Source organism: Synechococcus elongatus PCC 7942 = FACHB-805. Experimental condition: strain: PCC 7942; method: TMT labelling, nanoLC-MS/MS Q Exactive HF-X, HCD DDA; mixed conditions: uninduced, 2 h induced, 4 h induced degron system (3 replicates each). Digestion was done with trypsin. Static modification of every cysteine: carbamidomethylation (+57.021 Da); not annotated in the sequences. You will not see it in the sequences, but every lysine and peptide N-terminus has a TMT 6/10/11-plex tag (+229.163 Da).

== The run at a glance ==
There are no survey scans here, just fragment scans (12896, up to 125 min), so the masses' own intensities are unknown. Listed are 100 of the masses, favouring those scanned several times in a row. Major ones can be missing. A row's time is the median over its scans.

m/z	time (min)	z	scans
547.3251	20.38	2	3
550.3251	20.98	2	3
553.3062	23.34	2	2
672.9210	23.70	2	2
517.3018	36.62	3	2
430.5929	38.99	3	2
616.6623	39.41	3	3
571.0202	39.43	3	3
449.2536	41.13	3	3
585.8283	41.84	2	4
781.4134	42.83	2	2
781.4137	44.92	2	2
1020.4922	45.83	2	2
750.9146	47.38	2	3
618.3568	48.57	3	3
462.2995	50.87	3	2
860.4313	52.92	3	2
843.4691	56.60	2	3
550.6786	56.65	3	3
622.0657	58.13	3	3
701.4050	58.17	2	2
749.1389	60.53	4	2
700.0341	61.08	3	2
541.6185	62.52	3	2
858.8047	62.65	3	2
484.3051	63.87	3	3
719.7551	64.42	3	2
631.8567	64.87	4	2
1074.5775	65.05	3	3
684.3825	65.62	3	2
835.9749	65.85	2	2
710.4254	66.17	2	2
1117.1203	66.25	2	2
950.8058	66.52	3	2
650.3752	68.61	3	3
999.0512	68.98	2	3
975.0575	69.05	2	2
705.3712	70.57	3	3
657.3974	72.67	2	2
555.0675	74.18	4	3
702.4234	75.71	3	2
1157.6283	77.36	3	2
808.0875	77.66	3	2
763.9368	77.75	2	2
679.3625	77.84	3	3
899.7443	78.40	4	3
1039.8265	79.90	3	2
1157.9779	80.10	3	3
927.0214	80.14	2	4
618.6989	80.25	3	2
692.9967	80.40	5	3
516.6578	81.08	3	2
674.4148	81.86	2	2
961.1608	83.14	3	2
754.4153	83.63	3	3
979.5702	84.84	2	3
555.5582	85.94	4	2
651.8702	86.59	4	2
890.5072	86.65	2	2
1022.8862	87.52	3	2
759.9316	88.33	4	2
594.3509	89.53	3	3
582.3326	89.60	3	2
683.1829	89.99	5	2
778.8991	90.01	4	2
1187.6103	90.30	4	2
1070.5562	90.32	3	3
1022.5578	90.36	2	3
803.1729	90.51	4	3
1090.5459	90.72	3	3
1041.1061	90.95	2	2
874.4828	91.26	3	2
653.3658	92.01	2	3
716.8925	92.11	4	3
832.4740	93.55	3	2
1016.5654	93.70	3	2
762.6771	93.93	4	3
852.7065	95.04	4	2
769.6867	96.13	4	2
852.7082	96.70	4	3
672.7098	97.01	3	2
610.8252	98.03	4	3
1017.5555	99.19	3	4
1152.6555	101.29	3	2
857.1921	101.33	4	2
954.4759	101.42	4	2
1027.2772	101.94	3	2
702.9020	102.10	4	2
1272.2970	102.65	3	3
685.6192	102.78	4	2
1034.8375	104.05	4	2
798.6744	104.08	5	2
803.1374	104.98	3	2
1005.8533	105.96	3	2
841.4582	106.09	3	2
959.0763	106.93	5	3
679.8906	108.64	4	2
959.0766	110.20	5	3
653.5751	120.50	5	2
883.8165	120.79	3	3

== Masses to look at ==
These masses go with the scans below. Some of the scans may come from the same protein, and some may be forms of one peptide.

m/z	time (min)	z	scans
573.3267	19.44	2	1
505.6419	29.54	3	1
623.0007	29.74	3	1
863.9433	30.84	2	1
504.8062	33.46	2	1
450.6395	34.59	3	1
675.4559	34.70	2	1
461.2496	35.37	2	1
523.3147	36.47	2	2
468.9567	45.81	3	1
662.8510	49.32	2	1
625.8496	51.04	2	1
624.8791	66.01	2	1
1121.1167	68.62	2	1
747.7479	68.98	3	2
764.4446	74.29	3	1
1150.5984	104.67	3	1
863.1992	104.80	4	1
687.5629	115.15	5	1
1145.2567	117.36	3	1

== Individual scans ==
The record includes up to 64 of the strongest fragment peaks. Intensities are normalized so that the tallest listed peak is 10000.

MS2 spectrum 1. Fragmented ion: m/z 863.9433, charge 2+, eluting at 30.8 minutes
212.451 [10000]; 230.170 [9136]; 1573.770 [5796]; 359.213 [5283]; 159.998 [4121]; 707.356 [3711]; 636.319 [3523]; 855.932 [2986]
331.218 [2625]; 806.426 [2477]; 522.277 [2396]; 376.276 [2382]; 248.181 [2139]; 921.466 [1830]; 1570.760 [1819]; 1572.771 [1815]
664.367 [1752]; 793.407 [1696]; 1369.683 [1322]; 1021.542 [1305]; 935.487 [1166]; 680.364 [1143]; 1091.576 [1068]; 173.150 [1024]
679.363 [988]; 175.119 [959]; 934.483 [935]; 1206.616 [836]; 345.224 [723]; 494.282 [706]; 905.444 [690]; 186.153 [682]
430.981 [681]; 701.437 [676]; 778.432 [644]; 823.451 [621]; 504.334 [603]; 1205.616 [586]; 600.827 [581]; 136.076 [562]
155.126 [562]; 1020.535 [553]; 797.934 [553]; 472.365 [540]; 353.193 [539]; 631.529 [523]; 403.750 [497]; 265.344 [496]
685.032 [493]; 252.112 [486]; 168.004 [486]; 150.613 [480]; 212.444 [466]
Fragment ions:
* 376.276 = y1 +K
* 504.334 = y2 +Q
* 664.367 = y3 +C
* 793.407 = y4 +E
* 921.466 = y5 +Q
* 1020.535 = y6 +V
* 1091.576 = y7 +A
* 1205.616 = y8 +N
* 359.213 = b1 +E
* 522.277 = b2 +Y
* 636.319 = b3 +N
* 707.356 = b4 +A
* 806.426 = b5 +V
* 934.483 = b6 +Q
* 331.218 = a1
* 494.282 = a2
* 679.363 = a4
* 778.432 = a5
* 136.076 = immonium Y
* 230.170 = tag ion
* 1206.616 = y8 isotope
Proposed sequence: EYNAVQECQK
Reliability: confident
Lower-ranked matches: none
Source protein: Small ribosomal subunit protein uS2 (rpsB, Q31K59)

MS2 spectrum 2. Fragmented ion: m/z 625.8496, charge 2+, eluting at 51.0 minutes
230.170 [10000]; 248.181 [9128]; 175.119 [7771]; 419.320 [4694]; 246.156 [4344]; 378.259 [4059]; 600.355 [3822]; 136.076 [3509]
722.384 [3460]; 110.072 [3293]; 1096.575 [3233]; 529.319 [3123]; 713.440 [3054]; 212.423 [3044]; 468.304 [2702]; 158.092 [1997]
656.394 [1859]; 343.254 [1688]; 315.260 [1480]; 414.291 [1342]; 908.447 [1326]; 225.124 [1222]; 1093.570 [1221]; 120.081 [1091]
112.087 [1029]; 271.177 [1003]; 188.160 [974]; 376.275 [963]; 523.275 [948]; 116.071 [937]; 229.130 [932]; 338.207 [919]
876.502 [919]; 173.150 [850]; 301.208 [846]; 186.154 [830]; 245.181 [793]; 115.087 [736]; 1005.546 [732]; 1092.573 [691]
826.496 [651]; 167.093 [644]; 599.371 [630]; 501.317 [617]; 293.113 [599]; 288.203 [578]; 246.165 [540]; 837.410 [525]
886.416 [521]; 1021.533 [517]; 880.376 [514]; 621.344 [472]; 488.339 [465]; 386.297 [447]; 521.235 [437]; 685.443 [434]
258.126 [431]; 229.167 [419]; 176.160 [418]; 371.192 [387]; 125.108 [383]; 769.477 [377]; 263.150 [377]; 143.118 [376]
Fragment ions:
* 175.119 = y1 +R
* 246.156 = y2 +A
* 722.384 = y6
* 837.410 = y7 +D
* 908.447 = y8 +A
* 343.254 = b1 +L
* 414.291 = b2 +A
* 529.319 = b3 +D
* 600.355 = b4 +A
* 713.440 = b5 +I
* 876.502 = b6 +Y
* 1005.546 = b7 +E
* 158.092 = y1-NH3
* 229.130 = y2-NH3
* 521.235 = y4-NH3
* 315.260 = a1
* 386.297 = a2
* 685.443 = a5
* 371.192 = int(ADAI)
* 112.087 = immonium R-NH3
* 136.076 = immonium Y
* 230.170 = tag ion
Proposed sequence: LADAIYEAR
Reliability: confident
Lower-ranked matches: none
Source protein: Small ribosomal subunit protein uS2 (rpsB, Q31K59)

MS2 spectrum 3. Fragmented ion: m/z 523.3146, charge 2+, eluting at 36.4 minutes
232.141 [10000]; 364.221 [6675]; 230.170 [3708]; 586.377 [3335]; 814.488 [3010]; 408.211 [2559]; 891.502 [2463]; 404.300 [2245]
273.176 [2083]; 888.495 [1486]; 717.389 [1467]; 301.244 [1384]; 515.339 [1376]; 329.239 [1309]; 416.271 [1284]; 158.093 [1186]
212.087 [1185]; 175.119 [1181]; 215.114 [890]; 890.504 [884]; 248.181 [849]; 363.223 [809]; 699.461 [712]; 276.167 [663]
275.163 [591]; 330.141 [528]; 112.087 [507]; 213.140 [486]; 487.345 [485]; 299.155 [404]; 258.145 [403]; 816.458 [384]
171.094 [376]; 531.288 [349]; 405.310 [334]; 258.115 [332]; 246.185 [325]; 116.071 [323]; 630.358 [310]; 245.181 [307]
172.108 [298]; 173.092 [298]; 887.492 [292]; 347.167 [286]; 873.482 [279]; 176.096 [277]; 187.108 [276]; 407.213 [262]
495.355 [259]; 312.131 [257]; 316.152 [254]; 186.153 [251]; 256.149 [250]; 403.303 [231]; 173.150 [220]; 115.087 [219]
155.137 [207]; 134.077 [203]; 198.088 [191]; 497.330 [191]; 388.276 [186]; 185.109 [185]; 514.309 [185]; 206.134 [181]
Fragment ions:
* 175.119 = y1 +R
* 232.141 = y2 +G
* 347.167 = y3 +D
* 531.288 = y5 +AI
* 630.358 = y6 +V
* 717.389 = y7 +S
* 329.239 = b1 +V
* 416.271 = b2 +S
* 515.339 = b3 +V
* 586.377 = b4 +A
* 699.461 = b5 +I
* 814.488 = b6 +D
* 158.093 = y1-NH3
* 215.114 = y2-NH3
* 330.141 = y3-NH3
* 497.330 = b3-H2O
* 301.244 = a1
* 388.276 = a2
* 487.345 = a3
* 514.309 = prec-H2O 2+
* 187.108 = int(SV)
* 258.145 = int(SVA)
* 112.087 = immonium R-NH3
* 230.170 = tag ion
Proposed sequence: VSVAIDGR
Reliability: confident
Lower-ranked matches: none
Source protein: Large ribosomal subunit protein uL6 (rplF, Q31L21)

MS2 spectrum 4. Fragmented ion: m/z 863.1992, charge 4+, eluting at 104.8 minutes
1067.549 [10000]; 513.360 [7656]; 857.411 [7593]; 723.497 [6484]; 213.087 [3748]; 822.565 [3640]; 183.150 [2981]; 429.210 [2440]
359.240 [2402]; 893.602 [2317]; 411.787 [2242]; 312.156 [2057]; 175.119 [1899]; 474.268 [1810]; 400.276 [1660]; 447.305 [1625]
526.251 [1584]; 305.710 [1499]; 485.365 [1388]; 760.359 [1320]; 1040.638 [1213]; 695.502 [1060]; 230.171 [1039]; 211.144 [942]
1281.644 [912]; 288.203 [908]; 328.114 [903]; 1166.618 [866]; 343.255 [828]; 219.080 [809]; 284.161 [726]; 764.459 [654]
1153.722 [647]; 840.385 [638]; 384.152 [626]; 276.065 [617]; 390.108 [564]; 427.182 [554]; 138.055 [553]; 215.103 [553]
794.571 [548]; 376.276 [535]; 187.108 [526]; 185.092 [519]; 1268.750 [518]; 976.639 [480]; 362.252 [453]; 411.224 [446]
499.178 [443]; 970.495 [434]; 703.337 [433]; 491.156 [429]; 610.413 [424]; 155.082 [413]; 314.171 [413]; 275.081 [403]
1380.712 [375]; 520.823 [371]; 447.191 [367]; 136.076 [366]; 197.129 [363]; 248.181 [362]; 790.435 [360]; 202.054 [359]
Fragment ions:
* 175.119 = y1 +R
* 288.203 = y2 +I
* 359.240 = y3 +A
* 474.268 = y4 +D
* 703.337 = y6 +ND
* 760.359 = y7 +G
* 857.411 = y8 +P
* 429.210 = y8 2+
* 970.495 = y9 +I
* 1067.549 = y10 +P
* 1166.618 = y11 +V
* 1281.644 = y12 +D
* 1380.712 = y13 +V
* 343.255 = b1 +L
* 400.276 = b2 +G
* 513.360 = b3 +I
* 610.413 = b4 +P
* 723.497 = b5 +I
* 822.565 = b6 +V
* 893.602 = b7 +A
* 1040.638 = b8 +M(ox)
* 1153.722 = b9 +L
* 1268.750 = b10 +D
* 840.385 = y8-NH3
* 976.639 = b8-CH4SO
* 485.365 = a3
* 695.502 = a5
* 794.571 = a6
* 155.082 = int(PG)
* 183.150 = int(IP-CO)
* 185.092 = int(DP-CO)
* 187.108 = int(DV-CO)
* 197.129 = int(VP)
* 211.144 = int(IP)
* 213.087 = int(DP)
* 215.103 = int(DV)
* 219.080 = int(AM(ox))
* 275.081 = int(NC)
* 276.065 = int(CD)
* 312.156 = int(PDV)
* 314.171 = int(DVV)
* 328.114 = int(DPD)
* 384.152 = int(PGND)
* 390.108 = int(NCD)
* 411.224 = int(PDVV)
* 427.182 = int(DPDV)
* 447.191 = int(AM(ox)LD)
* 491.156 = int(DTNC)
* 499.178 = int(PGNDD)
* 526.251 = int(PDVVD)
* 230.171 = tag ion
Proposed sequence: LGIPIVAM(ox)LDTNCDPDVVDVPIPGNDDAIR
Reliability: confident
Lower-ranked matches: none
Source protein: Small ribosomal subunit protein uS2 (rpsB, Q31K59)

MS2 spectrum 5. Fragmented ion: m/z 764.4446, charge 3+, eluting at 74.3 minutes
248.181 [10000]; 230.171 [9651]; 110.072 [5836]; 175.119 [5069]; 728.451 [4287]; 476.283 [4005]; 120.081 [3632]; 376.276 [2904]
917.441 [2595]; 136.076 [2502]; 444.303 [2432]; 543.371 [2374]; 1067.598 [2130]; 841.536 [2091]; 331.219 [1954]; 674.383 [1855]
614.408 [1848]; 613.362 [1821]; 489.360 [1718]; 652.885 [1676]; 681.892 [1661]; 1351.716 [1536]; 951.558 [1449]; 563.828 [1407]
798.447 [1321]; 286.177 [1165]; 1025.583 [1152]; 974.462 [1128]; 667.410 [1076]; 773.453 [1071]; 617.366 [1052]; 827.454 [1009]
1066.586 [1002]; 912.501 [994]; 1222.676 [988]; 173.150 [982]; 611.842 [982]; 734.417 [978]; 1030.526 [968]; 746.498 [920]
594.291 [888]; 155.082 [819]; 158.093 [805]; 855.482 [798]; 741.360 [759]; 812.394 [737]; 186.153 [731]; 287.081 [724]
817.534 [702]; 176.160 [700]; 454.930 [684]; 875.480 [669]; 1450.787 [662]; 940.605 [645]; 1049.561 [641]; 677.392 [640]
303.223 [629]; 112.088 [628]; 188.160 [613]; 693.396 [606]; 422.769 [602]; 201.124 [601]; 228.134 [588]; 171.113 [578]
Fragment ions:
* 175.119 = y1 +R
* 951.558 = y6
* 476.283 = y6 2+
* 1066.586 = y7 +D
* 1222.676 = y9 +GV
* 611.842 = y9 2+
* 1351.716 = y10 +E
* 1450.787 = y11 +V
* 331.219 = b1 +T
* 444.303 = b2 +L
* 543.371 = b3 +V
* 614.408 = b4 +A
* 728.451 = b5 +N
* 841.536 = b6 +L
* 940.605 = b7 +V
* 158.093 = y1-NH3
* 1049.561 = y7-NH3
* 303.223 = a1
* 112.088 = immonium R-NH3
* 120.081 = immonium F
* 230.171 = tag ion
Proposed sequence: TLVANLVEGVDSGFQKR
Reliability: confident
Lower-ranked matches: none
Source protein: Large ribosomal subunit protein uL6 (rplF, Q31L21)

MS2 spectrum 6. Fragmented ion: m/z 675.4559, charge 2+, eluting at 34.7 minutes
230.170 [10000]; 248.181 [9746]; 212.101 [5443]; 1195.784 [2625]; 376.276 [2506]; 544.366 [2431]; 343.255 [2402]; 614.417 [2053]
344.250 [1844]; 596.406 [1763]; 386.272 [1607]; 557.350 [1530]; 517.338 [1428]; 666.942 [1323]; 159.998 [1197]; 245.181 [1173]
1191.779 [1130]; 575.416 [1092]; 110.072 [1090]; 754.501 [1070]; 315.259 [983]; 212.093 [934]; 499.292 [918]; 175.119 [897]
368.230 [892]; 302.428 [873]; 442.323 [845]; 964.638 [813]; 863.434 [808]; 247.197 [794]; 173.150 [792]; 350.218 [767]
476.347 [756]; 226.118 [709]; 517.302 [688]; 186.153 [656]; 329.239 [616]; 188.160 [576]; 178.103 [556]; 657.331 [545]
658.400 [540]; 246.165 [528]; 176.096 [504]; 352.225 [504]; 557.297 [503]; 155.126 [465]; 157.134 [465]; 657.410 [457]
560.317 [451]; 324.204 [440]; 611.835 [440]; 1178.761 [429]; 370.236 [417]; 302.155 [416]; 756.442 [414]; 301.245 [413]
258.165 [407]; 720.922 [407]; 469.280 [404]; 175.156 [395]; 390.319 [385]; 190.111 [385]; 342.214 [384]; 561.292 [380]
Fragment ions:
* 376.276 = y1 +K
* 544.366 = y3 +PA
* 754.501 = y5 +PI
* 964.638 = y7 +PI
* 386.272 = b1 +R
* 596.406 = b3 +PI
* 666.942 = prec-NH3 2+
* 230.170 = tag ion
Proposed sequence: RPIPIPAK
Reliability: fairly confident
Lower-ranked matches: none
Source protein: Large ribosomal subunit protein uL6 (rplF, Q31L21)

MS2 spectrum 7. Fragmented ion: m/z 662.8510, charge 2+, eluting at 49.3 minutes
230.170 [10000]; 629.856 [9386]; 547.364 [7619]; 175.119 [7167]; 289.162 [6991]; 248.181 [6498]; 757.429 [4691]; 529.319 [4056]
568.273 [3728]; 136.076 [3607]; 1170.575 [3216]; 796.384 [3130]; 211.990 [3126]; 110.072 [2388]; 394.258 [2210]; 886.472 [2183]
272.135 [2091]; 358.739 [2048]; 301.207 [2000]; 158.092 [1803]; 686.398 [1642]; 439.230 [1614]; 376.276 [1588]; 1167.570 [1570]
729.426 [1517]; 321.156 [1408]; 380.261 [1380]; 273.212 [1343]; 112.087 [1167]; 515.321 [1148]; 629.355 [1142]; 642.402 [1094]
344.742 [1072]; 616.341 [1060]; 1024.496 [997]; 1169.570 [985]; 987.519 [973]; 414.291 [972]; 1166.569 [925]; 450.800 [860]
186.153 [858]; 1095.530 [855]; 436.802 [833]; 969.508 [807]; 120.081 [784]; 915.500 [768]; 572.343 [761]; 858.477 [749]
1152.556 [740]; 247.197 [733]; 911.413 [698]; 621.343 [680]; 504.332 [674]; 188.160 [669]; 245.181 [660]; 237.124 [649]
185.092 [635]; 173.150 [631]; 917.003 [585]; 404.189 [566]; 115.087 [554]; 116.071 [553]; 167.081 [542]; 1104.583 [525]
Fragment ions:
* 175.119 = y1 +R
* 439.230 = y3 +TY
* 568.273 = y4 +E
* 796.384 = y6 +LD
* 911.413 = y7 +D
* 1024.496 = y8 +L
* 301.207 = b1 +A
* 414.291 = b2 +L
* 529.319 = b3 +D
* 642.402 = b4 +L
* 757.429 = b5 +D
* 886.472 = b6 +E
* 987.519 = b7 +T
* 158.092 = y1-NH3
* 321.156 = y2-NH3
* 969.508 = b7-H2O
* 273.212 = a1
* 858.477 = a6
* 112.087 = immonium R-NH3
* 136.076 = immonium Y
* 230.170 = tag ion
Proposed sequence: ALDLDETYR
Reliability: confident
Lower-ranked matches: none
Source protein: Photosystem II assembly protein Ycf48 (ycf48, Q31P11)

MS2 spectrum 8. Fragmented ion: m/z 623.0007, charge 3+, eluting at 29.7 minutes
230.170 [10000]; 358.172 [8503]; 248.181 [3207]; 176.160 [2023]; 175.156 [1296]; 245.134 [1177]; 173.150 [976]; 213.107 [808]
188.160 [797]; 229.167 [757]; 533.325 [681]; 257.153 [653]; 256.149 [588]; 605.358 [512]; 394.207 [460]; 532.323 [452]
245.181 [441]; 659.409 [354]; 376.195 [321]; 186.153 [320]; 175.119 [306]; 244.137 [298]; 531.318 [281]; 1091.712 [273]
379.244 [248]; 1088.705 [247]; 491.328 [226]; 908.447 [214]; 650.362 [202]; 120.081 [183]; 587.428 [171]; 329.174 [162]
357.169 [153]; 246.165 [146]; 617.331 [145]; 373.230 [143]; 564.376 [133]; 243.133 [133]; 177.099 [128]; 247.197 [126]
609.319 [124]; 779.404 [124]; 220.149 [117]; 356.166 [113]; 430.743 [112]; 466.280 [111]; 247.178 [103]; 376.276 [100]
Fragment ions:
* 175.119 = y1 +R
* 617.331 = prec-NH3 3+
* 120.081 = immonium F
* 230.170 = tag ion
Proposed sequence: MIVLADHHDRQFR
Reliability: tentative
Lower-ranked matches: none
Source protein: GTP 3',8-cyclase (moaA, Q56211), if the peptide is right

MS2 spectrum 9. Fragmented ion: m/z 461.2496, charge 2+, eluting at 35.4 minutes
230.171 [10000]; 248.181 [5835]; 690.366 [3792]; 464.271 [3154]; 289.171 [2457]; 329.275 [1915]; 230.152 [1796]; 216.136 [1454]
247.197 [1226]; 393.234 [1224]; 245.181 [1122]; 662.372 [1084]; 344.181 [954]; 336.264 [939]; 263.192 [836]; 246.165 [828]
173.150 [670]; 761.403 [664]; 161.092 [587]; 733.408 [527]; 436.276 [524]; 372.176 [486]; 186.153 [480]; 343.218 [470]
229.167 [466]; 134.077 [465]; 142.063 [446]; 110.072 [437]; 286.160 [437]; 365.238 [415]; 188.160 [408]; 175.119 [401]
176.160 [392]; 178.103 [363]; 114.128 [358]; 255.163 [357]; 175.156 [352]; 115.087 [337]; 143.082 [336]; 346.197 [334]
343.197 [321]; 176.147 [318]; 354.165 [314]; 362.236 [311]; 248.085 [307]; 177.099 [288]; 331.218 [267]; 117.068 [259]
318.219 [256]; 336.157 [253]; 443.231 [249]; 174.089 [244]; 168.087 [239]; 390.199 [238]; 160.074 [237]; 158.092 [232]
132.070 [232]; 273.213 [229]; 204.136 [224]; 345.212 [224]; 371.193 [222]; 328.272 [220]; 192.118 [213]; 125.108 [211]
Fragment ions:
* 161.092 = y2 +AA
* 393.234 = b1 +Y
* 464.271 = b2 +A
* 690.366 = b4 +PE
* 761.403 = b5 +A
* 143.082 = y2-H2O
* 365.238 = a1
* 436.276 = a2
* 662.372 = a4
* 733.408 = a5
* 230.171 = tag ion
Proposed sequence: YAPEAAA
Reliability: fairly confident
Lower-ranked matches: none
Source protein: Photosystem II assembly protein Ycf48 (ycf48, Q31P11)

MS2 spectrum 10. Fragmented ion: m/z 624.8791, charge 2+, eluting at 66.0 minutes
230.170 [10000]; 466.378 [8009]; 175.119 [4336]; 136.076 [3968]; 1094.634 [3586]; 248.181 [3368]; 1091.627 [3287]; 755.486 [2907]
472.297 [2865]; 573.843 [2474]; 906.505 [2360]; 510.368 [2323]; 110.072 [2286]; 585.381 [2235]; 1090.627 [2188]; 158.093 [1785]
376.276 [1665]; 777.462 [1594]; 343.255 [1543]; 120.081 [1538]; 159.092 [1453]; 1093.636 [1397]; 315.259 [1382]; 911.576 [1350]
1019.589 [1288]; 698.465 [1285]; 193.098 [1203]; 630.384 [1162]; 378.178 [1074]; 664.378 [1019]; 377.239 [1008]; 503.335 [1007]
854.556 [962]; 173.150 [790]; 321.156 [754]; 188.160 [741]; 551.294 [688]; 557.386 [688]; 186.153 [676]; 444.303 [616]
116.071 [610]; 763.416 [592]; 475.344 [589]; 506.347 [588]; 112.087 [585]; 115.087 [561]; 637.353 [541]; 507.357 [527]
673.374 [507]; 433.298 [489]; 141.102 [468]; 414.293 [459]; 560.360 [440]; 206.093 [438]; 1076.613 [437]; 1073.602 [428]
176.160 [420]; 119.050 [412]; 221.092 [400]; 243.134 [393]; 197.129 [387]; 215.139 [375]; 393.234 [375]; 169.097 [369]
Fragment ions:
* 175.119 = y1 +R
* 551.294 = y5
* 664.378 = y6 +I
* 777.462 = y7 +I
* 906.505 = y8 +E
* 343.255 = b1 +L
* 472.297 = b2 +E
* 585.381 = b3 +I
* 698.465 = b4 +I
* 755.486 = b5 +G
* 854.556 = b6 +V
* 911.576 = b7 +G
* 158.093 = y1-NH3
* 321.156 = y2-NH3
* 378.178 = y3-NH3
* 315.259 = a1
* 444.303 = a2
* 557.386 = a3
* 112.087 = immonium R-NH3
* 136.076 = immonium Y
* 230.170 = tag ion
Proposed sequence: LEIIGVGYR
Reliability: confident
Lower-ranked matches: none
Source protein: Large ribosomal subunit protein uL6 (rplF, Q31L21)

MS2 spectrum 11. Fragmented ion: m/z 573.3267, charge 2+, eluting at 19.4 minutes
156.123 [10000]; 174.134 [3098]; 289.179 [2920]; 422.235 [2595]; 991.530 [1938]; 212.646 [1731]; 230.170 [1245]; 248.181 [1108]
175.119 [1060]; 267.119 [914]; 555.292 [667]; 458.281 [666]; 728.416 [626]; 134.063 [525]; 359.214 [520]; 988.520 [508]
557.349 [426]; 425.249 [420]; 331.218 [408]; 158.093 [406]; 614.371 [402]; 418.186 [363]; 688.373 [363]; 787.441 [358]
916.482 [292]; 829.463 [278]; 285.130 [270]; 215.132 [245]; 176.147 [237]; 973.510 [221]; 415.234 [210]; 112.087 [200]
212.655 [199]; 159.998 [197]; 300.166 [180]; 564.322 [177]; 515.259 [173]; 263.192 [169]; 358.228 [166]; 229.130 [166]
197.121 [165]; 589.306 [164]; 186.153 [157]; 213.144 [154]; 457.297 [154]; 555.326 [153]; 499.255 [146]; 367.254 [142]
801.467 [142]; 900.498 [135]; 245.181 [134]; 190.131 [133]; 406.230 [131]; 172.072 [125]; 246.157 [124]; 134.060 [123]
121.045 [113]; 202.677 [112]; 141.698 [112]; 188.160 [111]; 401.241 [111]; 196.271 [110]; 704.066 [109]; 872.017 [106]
Fragment ions:
* 175.119 = y1 +R
* 246.157 = y2 +A
* 589.306 = y6
* 688.373 = y7 +V
* 787.441 = y8 +V
* 359.214 = b1 +E
* 458.281 = b2 +V
* 557.349 = b3 +V
* 614.371 = b4 +G
* 728.416 = b5 +N
* 829.463 = b6 +T
* 900.498 = b7 +A
* 158.093 = y1-NH3
* 229.130 = y2-NH3
* 300.166 = y3-NH3
* 515.259 = y5-NH3
* 331.218 = a1
* 801.467 = a6
* 564.322 = prec-H2O 2+
* 112.087 = immonium R-NH3
* 230.170 = tag ion
Proposed sequence: EVVGNTAAR
Reliability: confident
Lower-ranked matches: none
Source protein: Large ribosomal subunit protein uL6 (rplF, Q31L21)

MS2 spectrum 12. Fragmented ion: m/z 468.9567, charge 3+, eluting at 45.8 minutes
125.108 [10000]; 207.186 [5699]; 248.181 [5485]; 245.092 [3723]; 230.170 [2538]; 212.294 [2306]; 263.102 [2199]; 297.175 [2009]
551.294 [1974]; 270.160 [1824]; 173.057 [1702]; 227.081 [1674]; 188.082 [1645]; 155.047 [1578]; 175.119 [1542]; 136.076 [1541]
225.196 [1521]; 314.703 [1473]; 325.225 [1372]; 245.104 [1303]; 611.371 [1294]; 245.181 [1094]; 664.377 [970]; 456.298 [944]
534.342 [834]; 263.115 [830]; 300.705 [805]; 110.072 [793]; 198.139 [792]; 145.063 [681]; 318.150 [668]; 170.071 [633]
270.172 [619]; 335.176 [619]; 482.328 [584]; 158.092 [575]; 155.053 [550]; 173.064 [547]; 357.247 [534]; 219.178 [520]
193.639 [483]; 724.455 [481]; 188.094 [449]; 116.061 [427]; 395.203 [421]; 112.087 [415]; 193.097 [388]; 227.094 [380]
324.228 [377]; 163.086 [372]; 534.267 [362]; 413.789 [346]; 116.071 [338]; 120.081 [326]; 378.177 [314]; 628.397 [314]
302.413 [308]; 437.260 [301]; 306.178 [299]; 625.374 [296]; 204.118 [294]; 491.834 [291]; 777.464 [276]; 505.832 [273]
Against scan 10, this peptide measures about 156.10 Da heavier. The peaks in common include scan 10's y1, y5, y6 and y7. Moved by the same mass: that scan's b2 to 628.397 (b3 here).
Fragment ions:
* 175.119 = y1 +R
* 395.203 = y3 +GY
* 551.294 = y5 +GV
* 664.377 = y6 +I
* 777.464 = y7 +I
* 193.639 = b1 2+ +R
* 628.397 = b3 +LE
* 314.703 = b3 2+
* 456.298 = b6 2+ +IIG
* 505.832 = b7 2+ +V
* 534.342 = b8 2+ +G
* 158.092 = y1-NH3
* 378.177 = y3-NH3
* 534.267 = y5-NH3
* 482.328 = b2-NH3
* 611.371 = b3-NH3
* 724.455 = b4-NH3
* 112.087 = immonium R-NH3
* 136.076 = immonium Y
* 230.170 = tag ion
Proposed sequence: RLEIIGVGYR
Reliability: confident
Lower-ranked matches: none
Source protein: Large ribosomal subunit protein uL6 (rplF, Q31L21)

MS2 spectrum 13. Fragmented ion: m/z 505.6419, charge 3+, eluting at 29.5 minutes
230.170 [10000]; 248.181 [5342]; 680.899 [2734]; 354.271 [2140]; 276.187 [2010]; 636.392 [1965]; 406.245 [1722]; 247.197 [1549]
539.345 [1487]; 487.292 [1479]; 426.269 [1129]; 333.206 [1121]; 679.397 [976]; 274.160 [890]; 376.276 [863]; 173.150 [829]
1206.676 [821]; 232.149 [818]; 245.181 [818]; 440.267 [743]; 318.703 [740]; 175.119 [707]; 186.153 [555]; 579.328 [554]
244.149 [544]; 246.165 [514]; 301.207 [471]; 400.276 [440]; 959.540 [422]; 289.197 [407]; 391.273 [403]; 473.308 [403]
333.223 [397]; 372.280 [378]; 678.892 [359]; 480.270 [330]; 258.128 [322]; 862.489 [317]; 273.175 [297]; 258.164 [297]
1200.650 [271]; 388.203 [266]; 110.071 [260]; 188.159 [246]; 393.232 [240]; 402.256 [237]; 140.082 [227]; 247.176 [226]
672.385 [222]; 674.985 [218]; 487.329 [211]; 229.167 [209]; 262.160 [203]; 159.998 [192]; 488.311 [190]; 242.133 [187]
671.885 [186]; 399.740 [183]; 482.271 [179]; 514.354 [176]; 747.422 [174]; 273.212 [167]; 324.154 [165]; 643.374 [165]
Fragment ions:
* 376.276 = y1 +K
* 636.392 = y3 +PY
* 318.703 = y3 2+
* 862.489 = y5 +PE
* 959.540 = y6 +P
* 480.270 = y6 2+
* 301.207 = b1 +A
* 400.276 = b2 +V
* 440.267 = b6 2+
* 747.422 = y4-H2O
* 273.212 = a1
* 372.280 = a2
* 230.170 = tag ion
Proposed sequence: AVRPPEPYK
Reliability: confident
Lower-ranked matches: none
Source protein: Large ribosomal subunit protein uL6 (rplF, Q31L21)

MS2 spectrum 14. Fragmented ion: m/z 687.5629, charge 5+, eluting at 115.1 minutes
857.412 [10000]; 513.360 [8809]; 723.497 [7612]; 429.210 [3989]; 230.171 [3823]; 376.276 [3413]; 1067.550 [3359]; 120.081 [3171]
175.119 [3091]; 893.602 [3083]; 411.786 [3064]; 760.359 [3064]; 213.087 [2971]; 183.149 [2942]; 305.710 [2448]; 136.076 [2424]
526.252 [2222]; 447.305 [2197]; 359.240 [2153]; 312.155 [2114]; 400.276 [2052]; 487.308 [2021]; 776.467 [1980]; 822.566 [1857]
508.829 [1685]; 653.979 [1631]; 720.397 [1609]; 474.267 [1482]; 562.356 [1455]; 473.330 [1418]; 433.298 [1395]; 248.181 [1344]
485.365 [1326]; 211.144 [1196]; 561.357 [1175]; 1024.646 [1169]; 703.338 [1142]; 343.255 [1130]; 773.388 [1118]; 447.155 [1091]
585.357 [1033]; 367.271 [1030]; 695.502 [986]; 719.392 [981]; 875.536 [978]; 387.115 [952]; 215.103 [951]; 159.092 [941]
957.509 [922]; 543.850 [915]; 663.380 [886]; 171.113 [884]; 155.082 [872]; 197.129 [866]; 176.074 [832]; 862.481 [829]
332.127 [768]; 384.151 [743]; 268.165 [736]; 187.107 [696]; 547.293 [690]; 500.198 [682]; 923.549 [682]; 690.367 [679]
Compared with scan 4, this peptide measures about 15.99 Da lighter. The peaks in common include that scan's y1, y3, y4, y6, y7, y8, y8 2+ and y10. Shifted by that mass: scan 4's b8 to 1024.646.
Fragment ions:
* 175.119 = y1 +R
* 359.240 = y3 +AI
* 474.267 = y4 +D
* 703.338 = y6 +ND
* 760.359 = y7 +G
* 857.412 = y8 +P
* 429.210 = y8 2+
* 1067.550 = y10 +PI
* 343.255 = b1 +L
* 400.276 = b2 +G
* 513.360 = b3 +I
* 723.497 = b5 +PI
* 822.566 = b6 +V
* 893.602 = b7 +A
* 1024.646 = b8 +M
* 485.365 = a3
* 695.502 = a5
* 155.082 = int(PG)
* 171.113 = int(GI)
* 183.149 = int(IP-CO)
* 187.107 = int(DV-CO)
* 197.129 = int(VP)
* 211.144 = int(IP)
* 213.087 = int(DP)
* 215.103 = int(DV)
* 268.165 = int(GIP)
* 312.155 = int(PDV)
* 384.151 = int(PGND)
* 526.252 = int(PDVVD)
* 230.171 = tag ion
Proposed sequence: LGIPIVAMLDTNCDPDVVDVPIPGNDDAIR
Reliability: fairly confident
Lower-ranked matches: none
Source protein: Small ribosomal subunit protein uS2 (rpsB, Q31K59)

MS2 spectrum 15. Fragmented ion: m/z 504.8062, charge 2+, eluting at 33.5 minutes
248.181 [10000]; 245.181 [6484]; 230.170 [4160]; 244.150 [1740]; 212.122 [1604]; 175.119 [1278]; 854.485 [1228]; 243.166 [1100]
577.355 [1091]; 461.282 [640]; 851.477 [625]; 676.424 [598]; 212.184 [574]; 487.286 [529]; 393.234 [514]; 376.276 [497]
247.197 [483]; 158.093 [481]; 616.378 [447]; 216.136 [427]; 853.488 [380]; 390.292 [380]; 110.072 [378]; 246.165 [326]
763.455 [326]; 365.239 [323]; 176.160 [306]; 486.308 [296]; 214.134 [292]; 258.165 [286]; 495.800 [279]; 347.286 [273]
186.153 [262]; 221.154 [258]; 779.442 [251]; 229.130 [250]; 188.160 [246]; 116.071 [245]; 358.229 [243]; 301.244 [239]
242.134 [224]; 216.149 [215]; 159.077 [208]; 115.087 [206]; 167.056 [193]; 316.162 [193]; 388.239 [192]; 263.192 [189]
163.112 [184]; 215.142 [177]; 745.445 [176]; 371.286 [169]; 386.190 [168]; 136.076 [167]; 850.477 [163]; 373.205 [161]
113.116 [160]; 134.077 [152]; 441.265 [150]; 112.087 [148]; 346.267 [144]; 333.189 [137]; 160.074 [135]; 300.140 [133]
Fragment ions:
* 175.119 = y1 +R
* 333.189 = y3 +SA
* 616.378 = y6 +LAV
* 393.234 = b1 +Y
* 577.355 = b3 +LA
* 676.424 = b4 +V
* 763.455 = b5 +S
* 158.093 = y1-NH3
* 229.130 = y2-NH3
* 316.162 = y3-NH3
* 745.445 = b5-H2O
* 365.239 = a1
* 495.800 = prec-H2O 2+
* 112.087 = immonium R-NH3
* 136.076 = immonium Y
* 230.170 = tag ion
Proposed sequence: YLAVSAR
Reliability: fairly confident
Lower-ranked matches: none
Source protein: Photosystem II assembly protein Ycf48 (ycf48, Q31P11)

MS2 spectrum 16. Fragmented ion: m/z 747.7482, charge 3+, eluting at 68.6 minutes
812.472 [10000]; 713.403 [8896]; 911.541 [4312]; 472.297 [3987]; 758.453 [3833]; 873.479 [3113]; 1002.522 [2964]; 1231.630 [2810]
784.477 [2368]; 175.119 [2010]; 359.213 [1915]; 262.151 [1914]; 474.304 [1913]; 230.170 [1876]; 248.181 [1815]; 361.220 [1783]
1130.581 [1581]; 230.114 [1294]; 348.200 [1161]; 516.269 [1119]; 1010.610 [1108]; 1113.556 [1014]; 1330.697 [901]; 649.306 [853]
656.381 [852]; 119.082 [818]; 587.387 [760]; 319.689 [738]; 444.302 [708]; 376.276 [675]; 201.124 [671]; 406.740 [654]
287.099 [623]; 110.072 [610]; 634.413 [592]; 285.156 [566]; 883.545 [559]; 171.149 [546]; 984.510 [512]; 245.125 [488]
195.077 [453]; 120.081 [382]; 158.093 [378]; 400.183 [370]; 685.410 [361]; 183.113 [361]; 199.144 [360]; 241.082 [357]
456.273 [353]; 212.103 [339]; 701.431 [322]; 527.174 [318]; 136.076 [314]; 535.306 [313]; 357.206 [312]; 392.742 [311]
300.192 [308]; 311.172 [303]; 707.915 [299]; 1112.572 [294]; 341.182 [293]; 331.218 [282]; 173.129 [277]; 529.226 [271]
Fragment ions:
* 175.119 = y1 +R
* 262.151 = y2 +S
* 361.220 = y3 +V
* 474.304 = y4 +I
* 587.387 = y5 +I
* 701.431 = y6 +N
* 758.453 = y7 +G
* 873.479 = y8 +D
* 1002.522 = y9 +E
* 1130.581 = y10 +Q
* 1231.630 = y11 +T
* 1330.697 = y12 +V
* 359.213 = b1 +E
* 472.297 = b2 +L
* 656.381 = b4 +PS
* 713.403 = b5 +G
* 812.472 = b6 +V
* 911.541 = b7 +V
* 1010.610 = b8 +V
* 158.093 = y1-NH3
* 245.125 = y2-NH3
* 984.510 = y9-H2O
* 1112.572 = y10-H2O
* 1113.556 = y10-NH3
* 331.218 = a1
* 444.302 = a2
* 685.410 = a5
* 784.477 = a6
* 883.545 = a7
* 171.149 = int(VV-CO)
* 173.129 = int(VT-CO)
* 183.113 = int(VT-H2O)
* 199.144 = int(VV)
* 201.124 = int(VT)
* 212.103 = int(TQ-H2O)
* 230.114 = int(TQ)
* 285.156 = int(GNI)
* 287.099 = int(DGN)
* 300.192 = int(VVT)
* 341.182 = int(PSGV)
* 400.183 = int(DGNI)
* 230.170 = tag ion
Proposed sequence: ELPSGVVVTQEDGNIIVSR
Reliability: confident
Lower-ranked matches: none
Source protein: Large ribosomal subunit protein uL6 (rplF, Q31L21)

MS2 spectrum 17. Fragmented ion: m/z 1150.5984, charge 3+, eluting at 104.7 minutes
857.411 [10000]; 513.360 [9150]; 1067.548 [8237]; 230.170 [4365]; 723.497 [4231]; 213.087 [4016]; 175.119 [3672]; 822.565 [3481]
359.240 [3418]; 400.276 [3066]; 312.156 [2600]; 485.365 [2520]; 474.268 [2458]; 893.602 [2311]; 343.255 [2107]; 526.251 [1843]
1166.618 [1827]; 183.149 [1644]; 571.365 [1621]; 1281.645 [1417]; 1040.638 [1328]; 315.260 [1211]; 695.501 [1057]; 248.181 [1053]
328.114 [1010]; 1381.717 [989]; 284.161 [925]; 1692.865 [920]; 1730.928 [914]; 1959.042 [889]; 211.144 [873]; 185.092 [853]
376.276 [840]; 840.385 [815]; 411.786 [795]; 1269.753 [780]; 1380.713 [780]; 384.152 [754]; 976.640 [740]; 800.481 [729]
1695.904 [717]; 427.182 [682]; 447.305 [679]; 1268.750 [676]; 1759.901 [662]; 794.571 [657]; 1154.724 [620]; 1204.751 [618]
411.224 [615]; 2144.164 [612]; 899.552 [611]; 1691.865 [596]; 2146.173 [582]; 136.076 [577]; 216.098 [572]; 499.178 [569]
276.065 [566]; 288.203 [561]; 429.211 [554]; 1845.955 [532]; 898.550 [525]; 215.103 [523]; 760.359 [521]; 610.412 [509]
The same neutral mass as scan 4, in a different charge state and at about the same time. The peaks in common include scan 4's y4, y7, y8, y8 2+, y10, y11, y12 and y13.
Fragment ions:
* 175.119 = y1 +R
* 288.203 = y2 +I
* 359.240 = y3 +A
* 474.268 = y4 +D
* 760.359 = y7 +GND
* 857.411 = y8 +P
* 429.211 = y8 2+
* 1067.548 = y10 +PI
* 1166.618 = y11 +V
* 1281.645 = y12 +D
* 1380.713 = y13 +V
* 1691.865 = y16 +PDV
* 343.255 = b1 +L
* 400.276 = b2 +G
* 513.360 = b3 +I
* 610.412 = b4 +P
* 723.497 = b5 +I
* 822.565 = b6 +V
* 893.602 = b7 +A
* 1040.638 = b8 +M(ox)
* 1268.750 = b10 +LD
* 840.385 = y8-NH3
* 976.640 = b8-CH4SO
* 1204.751 = b10-CH4SO
* 315.260 = a1
* 485.365 = a3
* 695.501 = a5
* 794.571 = a6
* 183.149 = int(IP-CO)
* 185.092 = int(DP-CO)
* 211.144 = int(IP)
* 213.087 = int(DP)
* 215.103 = int(DV)
* 216.098 = int(TN)
* 276.065 = int(CD)
* 312.156 = int(PDV)
* 328.114 = int(DPD)
* 384.152 = int(PGND)
* 411.224 = int(PDVV)
* 427.182 = int(DPDV)
* 499.178 = int(PGNDD)
* 526.251 = int(PDVVD)
* 230.170 = tag ion
* 1269.753 = b10 isotope
* 1381.717 = y13 isotope
* 1692.865 = y16 isotope
Proposed sequence: LGIPIVAM(ox)LDTNCDPDVVDVPIPGNDDAIR
Reliability: fairly confident
Lower-ranked matches: none
Source protein: Small ribosomal subunit protein uS2 (rpsB, Q31K59)

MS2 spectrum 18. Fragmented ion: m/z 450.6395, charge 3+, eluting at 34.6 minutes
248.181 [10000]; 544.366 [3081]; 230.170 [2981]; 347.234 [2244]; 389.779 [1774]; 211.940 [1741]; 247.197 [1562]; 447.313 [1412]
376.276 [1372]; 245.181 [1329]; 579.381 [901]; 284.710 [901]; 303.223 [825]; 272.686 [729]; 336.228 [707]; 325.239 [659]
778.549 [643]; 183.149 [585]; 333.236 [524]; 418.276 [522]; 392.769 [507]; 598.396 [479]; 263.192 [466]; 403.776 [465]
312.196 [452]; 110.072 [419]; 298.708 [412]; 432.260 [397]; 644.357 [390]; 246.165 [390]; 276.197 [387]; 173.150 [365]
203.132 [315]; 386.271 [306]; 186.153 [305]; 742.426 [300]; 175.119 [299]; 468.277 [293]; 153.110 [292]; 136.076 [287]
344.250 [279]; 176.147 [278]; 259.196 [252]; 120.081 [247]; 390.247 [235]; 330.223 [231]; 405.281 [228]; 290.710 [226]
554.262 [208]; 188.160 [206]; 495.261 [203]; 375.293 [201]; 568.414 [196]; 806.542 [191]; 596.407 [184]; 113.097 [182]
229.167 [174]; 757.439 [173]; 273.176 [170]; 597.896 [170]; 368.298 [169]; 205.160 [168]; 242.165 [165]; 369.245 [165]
The same neutral mass as scan 6, in a different charge state and at about the same time. Recurring here: scan 6's b1, b3, y1 and y3.
Fragment ions:
* 376.276 = y1 +K
* 447.313 = y2 +A
* 544.366 = y3 +P
* 272.686 = y3 2+
* 386.271 = b1 +R
* 242.165 = b2 2+ +P
* 596.407 = b3 +I
* 298.708 = b3 2+
* 347.234 = b4 2+ +P
* 806.542 = b5 +I
* 403.776 = b5 2+
* 369.245 = y5-NH3 2+
* 579.381 = b3-NH3
* 568.414 = a3
* 778.549 = a5
* 230.170 = tag ion
Proposed sequence: RPIPIPAK
Reliability: confident
Lower-ranked matches: none
Source protein: Large ribosomal subunit protein uL6 (rplF, Q31L21)

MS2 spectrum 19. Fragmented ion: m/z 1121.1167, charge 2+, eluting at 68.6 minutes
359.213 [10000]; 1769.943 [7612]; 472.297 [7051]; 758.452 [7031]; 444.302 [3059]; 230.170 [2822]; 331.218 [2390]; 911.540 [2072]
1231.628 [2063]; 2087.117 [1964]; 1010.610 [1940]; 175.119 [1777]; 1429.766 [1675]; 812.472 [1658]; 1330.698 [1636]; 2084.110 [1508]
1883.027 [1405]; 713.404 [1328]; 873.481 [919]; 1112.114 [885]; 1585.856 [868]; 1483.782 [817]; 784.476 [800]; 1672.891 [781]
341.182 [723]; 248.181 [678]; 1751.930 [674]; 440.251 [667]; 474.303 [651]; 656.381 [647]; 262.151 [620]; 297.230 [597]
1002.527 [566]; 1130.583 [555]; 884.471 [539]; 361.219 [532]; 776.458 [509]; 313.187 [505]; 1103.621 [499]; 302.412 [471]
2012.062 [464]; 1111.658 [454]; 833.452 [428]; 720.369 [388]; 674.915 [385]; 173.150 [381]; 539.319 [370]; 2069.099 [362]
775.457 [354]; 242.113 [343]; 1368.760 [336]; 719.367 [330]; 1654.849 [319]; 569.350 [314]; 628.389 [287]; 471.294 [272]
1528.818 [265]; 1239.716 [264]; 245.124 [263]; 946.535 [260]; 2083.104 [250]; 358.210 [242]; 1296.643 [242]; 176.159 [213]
The same neutral mass as scan 16, in a different charge state and at about the same time. Recurring here: scan 16's y3, y4, y7, y8, y9, y10, y11 and y12.
Fragment ions:
* 175.119 = y1 +R
* 262.151 = y2 +S
* 361.219 = y3 +V
* 474.303 = y4 +I
* 758.452 = y7 +GNI
* 873.481 = y8 +D
* 1002.527 = y9 +E
* 1130.583 = y10 +Q
* 1231.628 = y11 +T
* 1330.698 = y12 +V
* 1429.766 = y13 +V
* 1585.856 = y15 +GV
* 1672.891 = y16 +S
* 1769.943 = y17 +P
* 1883.027 = y18 +L
* 359.213 = b1 +E
* 472.297 = b2 +L
* 569.350 = b3 +P
* 656.381 = b4 +S
* 713.404 = b5 +G
* 812.472 = b6 +V
* 911.540 = b7 +V
* 1010.610 = b8 +V
* 1111.658 = b9 +T
* 1239.716 = b10 +Q
* 1368.760 = b11 +E
* 1483.782 = b12 +D
* 1654.849 = b14 +GN
* 245.124 = y2-NH3
* 1751.930 = y17-H2O
* 331.218 = a1
* 444.302 = a2
* 628.389 = a4
* 784.476 = a6
* 1112.114 = prec-H2O 2+
* 242.113 = int(PSG)
* 341.182 = int(PSGV)
* 440.251 = int(PSGVV)
* 539.319 = int(PSGVVV)
* 230.170 = tag ion
Proposed sequence: ELPSGVVVTQEDGNIIVSR
Reliability: confident
Lower-ranked matches: none
Source protein: Large ribosomal subunit protein uL6 (rplF, Q31L21)

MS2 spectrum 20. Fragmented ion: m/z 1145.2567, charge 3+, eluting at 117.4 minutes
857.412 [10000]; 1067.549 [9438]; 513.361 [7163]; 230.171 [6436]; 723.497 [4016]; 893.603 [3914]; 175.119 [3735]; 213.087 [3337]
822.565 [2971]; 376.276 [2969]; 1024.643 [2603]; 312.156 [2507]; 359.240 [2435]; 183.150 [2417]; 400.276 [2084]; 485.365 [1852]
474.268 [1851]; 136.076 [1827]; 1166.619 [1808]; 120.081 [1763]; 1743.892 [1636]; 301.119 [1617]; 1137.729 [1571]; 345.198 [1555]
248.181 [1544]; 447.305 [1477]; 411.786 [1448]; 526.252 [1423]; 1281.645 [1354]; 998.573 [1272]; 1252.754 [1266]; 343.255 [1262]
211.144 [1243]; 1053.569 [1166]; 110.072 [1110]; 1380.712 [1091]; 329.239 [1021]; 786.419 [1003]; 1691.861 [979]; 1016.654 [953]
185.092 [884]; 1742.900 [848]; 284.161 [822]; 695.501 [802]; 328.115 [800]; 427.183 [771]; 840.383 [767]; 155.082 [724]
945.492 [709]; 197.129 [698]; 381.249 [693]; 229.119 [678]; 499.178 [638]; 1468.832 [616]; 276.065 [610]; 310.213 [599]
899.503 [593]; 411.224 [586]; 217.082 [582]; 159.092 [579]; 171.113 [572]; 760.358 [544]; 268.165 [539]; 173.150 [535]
Same neutral mass as scan 14, in a different charge state, but 2 min later. The peaks in common include that scan's b7, b8, y1, y3, y4, y7, y8 and y10.
Fragment ions:
* 175.119 = y1 +R
* 359.240 = y3 +AI
* 474.268 = y4 +D
* 760.358 = y7 +GND
* 857.412 = y8 +P
* 1067.549 = y10 +PI
* 1166.619 = y11 +V
* 1281.645 = y12 +D
* 1380.712 = y13 +V
* 1691.861 = y16 +PDV
* 343.255 = b1 +L
* 400.276 = b2 +G
* 513.361 = b3 +I
* 723.497 = b5 +PI
* 822.565 = b6 +V
* 893.603 = b7 +A
* 1024.643 = b8 +M
* 1137.729 = b9 +L
* 1252.754 = b10 +D
* 1742.900 = b14
* 840.383 = y8-NH3
* 485.365 = a3
* 695.501 = a5
* 155.082 = int(PG)
* 171.113 = int(GI)
* 183.150 = int(IP-CO)
* 185.092 = int(DP-CO)
* 197.129 = int(VP)
* 211.144 = int(IP)
* 213.087 = int(DP)
* 217.082 = int(DT)
* 229.119 = int(LD)
* 268.165 = int(GIP)
* 276.065 = int(CD)
* 310.213 = int(PIV)
* 312.156 = int(PDV)
* 328.115 = int(DPD)
* 381.249 = int(GIPI)
* 411.224 = int(PDVV)
* 427.183 = int(DPDV)
* 499.178 = int(PGNDD)
* 526.252 = int(PDVVD)
* 230.171 = tag ion
* 1743.892 = b14 isotope
Proposed sequence: LGIPIVAMLDTNCDPDVVDVPIPGNDDAIR
Reliability: confident
Lower-ranked matches: none
Source protein: Small ribosomal subunit protein uS2 (rpsB, Q31K59)

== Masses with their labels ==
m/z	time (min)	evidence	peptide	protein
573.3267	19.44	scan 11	EVVGNTAAR	rplF
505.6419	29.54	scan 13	AVRPPEPYK	rplF
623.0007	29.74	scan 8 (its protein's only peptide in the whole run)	MIVLADHHDRQFR (uncertain)	moaA, if the peptide is right (rests on one peptide)
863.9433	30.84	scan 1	EYNAVQECQK	rpsB
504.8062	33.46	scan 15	YLAVSAR	ycf48
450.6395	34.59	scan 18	RPIPIPAK	rplF
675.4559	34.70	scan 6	RPIPIPAK	rplF
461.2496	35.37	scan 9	YAPEAAA	ycf48
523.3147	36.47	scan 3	VSVAIDGR	rplF
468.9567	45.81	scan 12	RLEIIGVGYR	rplF
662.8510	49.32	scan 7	ALDLDETYR	ycf48
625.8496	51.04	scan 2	LADAIYEAR	rpsB
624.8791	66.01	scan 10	LEIIGVGYR	rplF
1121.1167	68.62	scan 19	ELPSGVVVTQEDGNIIVSR	rplF
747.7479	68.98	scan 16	ELPSGVVVTQEDGNIIVSR	rplF
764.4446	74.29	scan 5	TLVANLVEGVDSGFQKR	rplF
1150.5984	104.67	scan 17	LGIPIVAM(ox)LDTNCDPDVVDVPIPGNDDAIR	rpsB
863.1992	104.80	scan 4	LGIPIVAM(ox)LDTNCDPDVVDVPIPGNDDAIR	rpsB
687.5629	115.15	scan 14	LGIPIVAMLDTNCDPDVVDVPIPGNDDAIR	rpsB
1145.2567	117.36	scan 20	LGIPIVAMLDTNCDPDVVDVPIPGNDDAIR	rpsB

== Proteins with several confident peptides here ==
- Scans 1, 2, 4, 14, 17 and 20: 3 peptides of Small ribosomal subunit protein uS2 (rpsB, Q31K59). These scans cover residues 169-208 and 217-225 of its 251 residues.
- Scans 3, 5, 6, 10, 11, 12, 13, 16, 18 and 19: 8 peptides of Large ribosomal subunit protein uL6 (rplF, Q31L21). These scans cover residues 7-22, 36-54, 70-95, 139-147 and 150-158 of its 179 residues.
- Scans 7, 9 and 15: 3 peptides of Photosystem II assembly protein Ycf48 (ycf48, Q31P11). These scans cover residues 88-96, 191-197 and 343-349 of its 349 residues.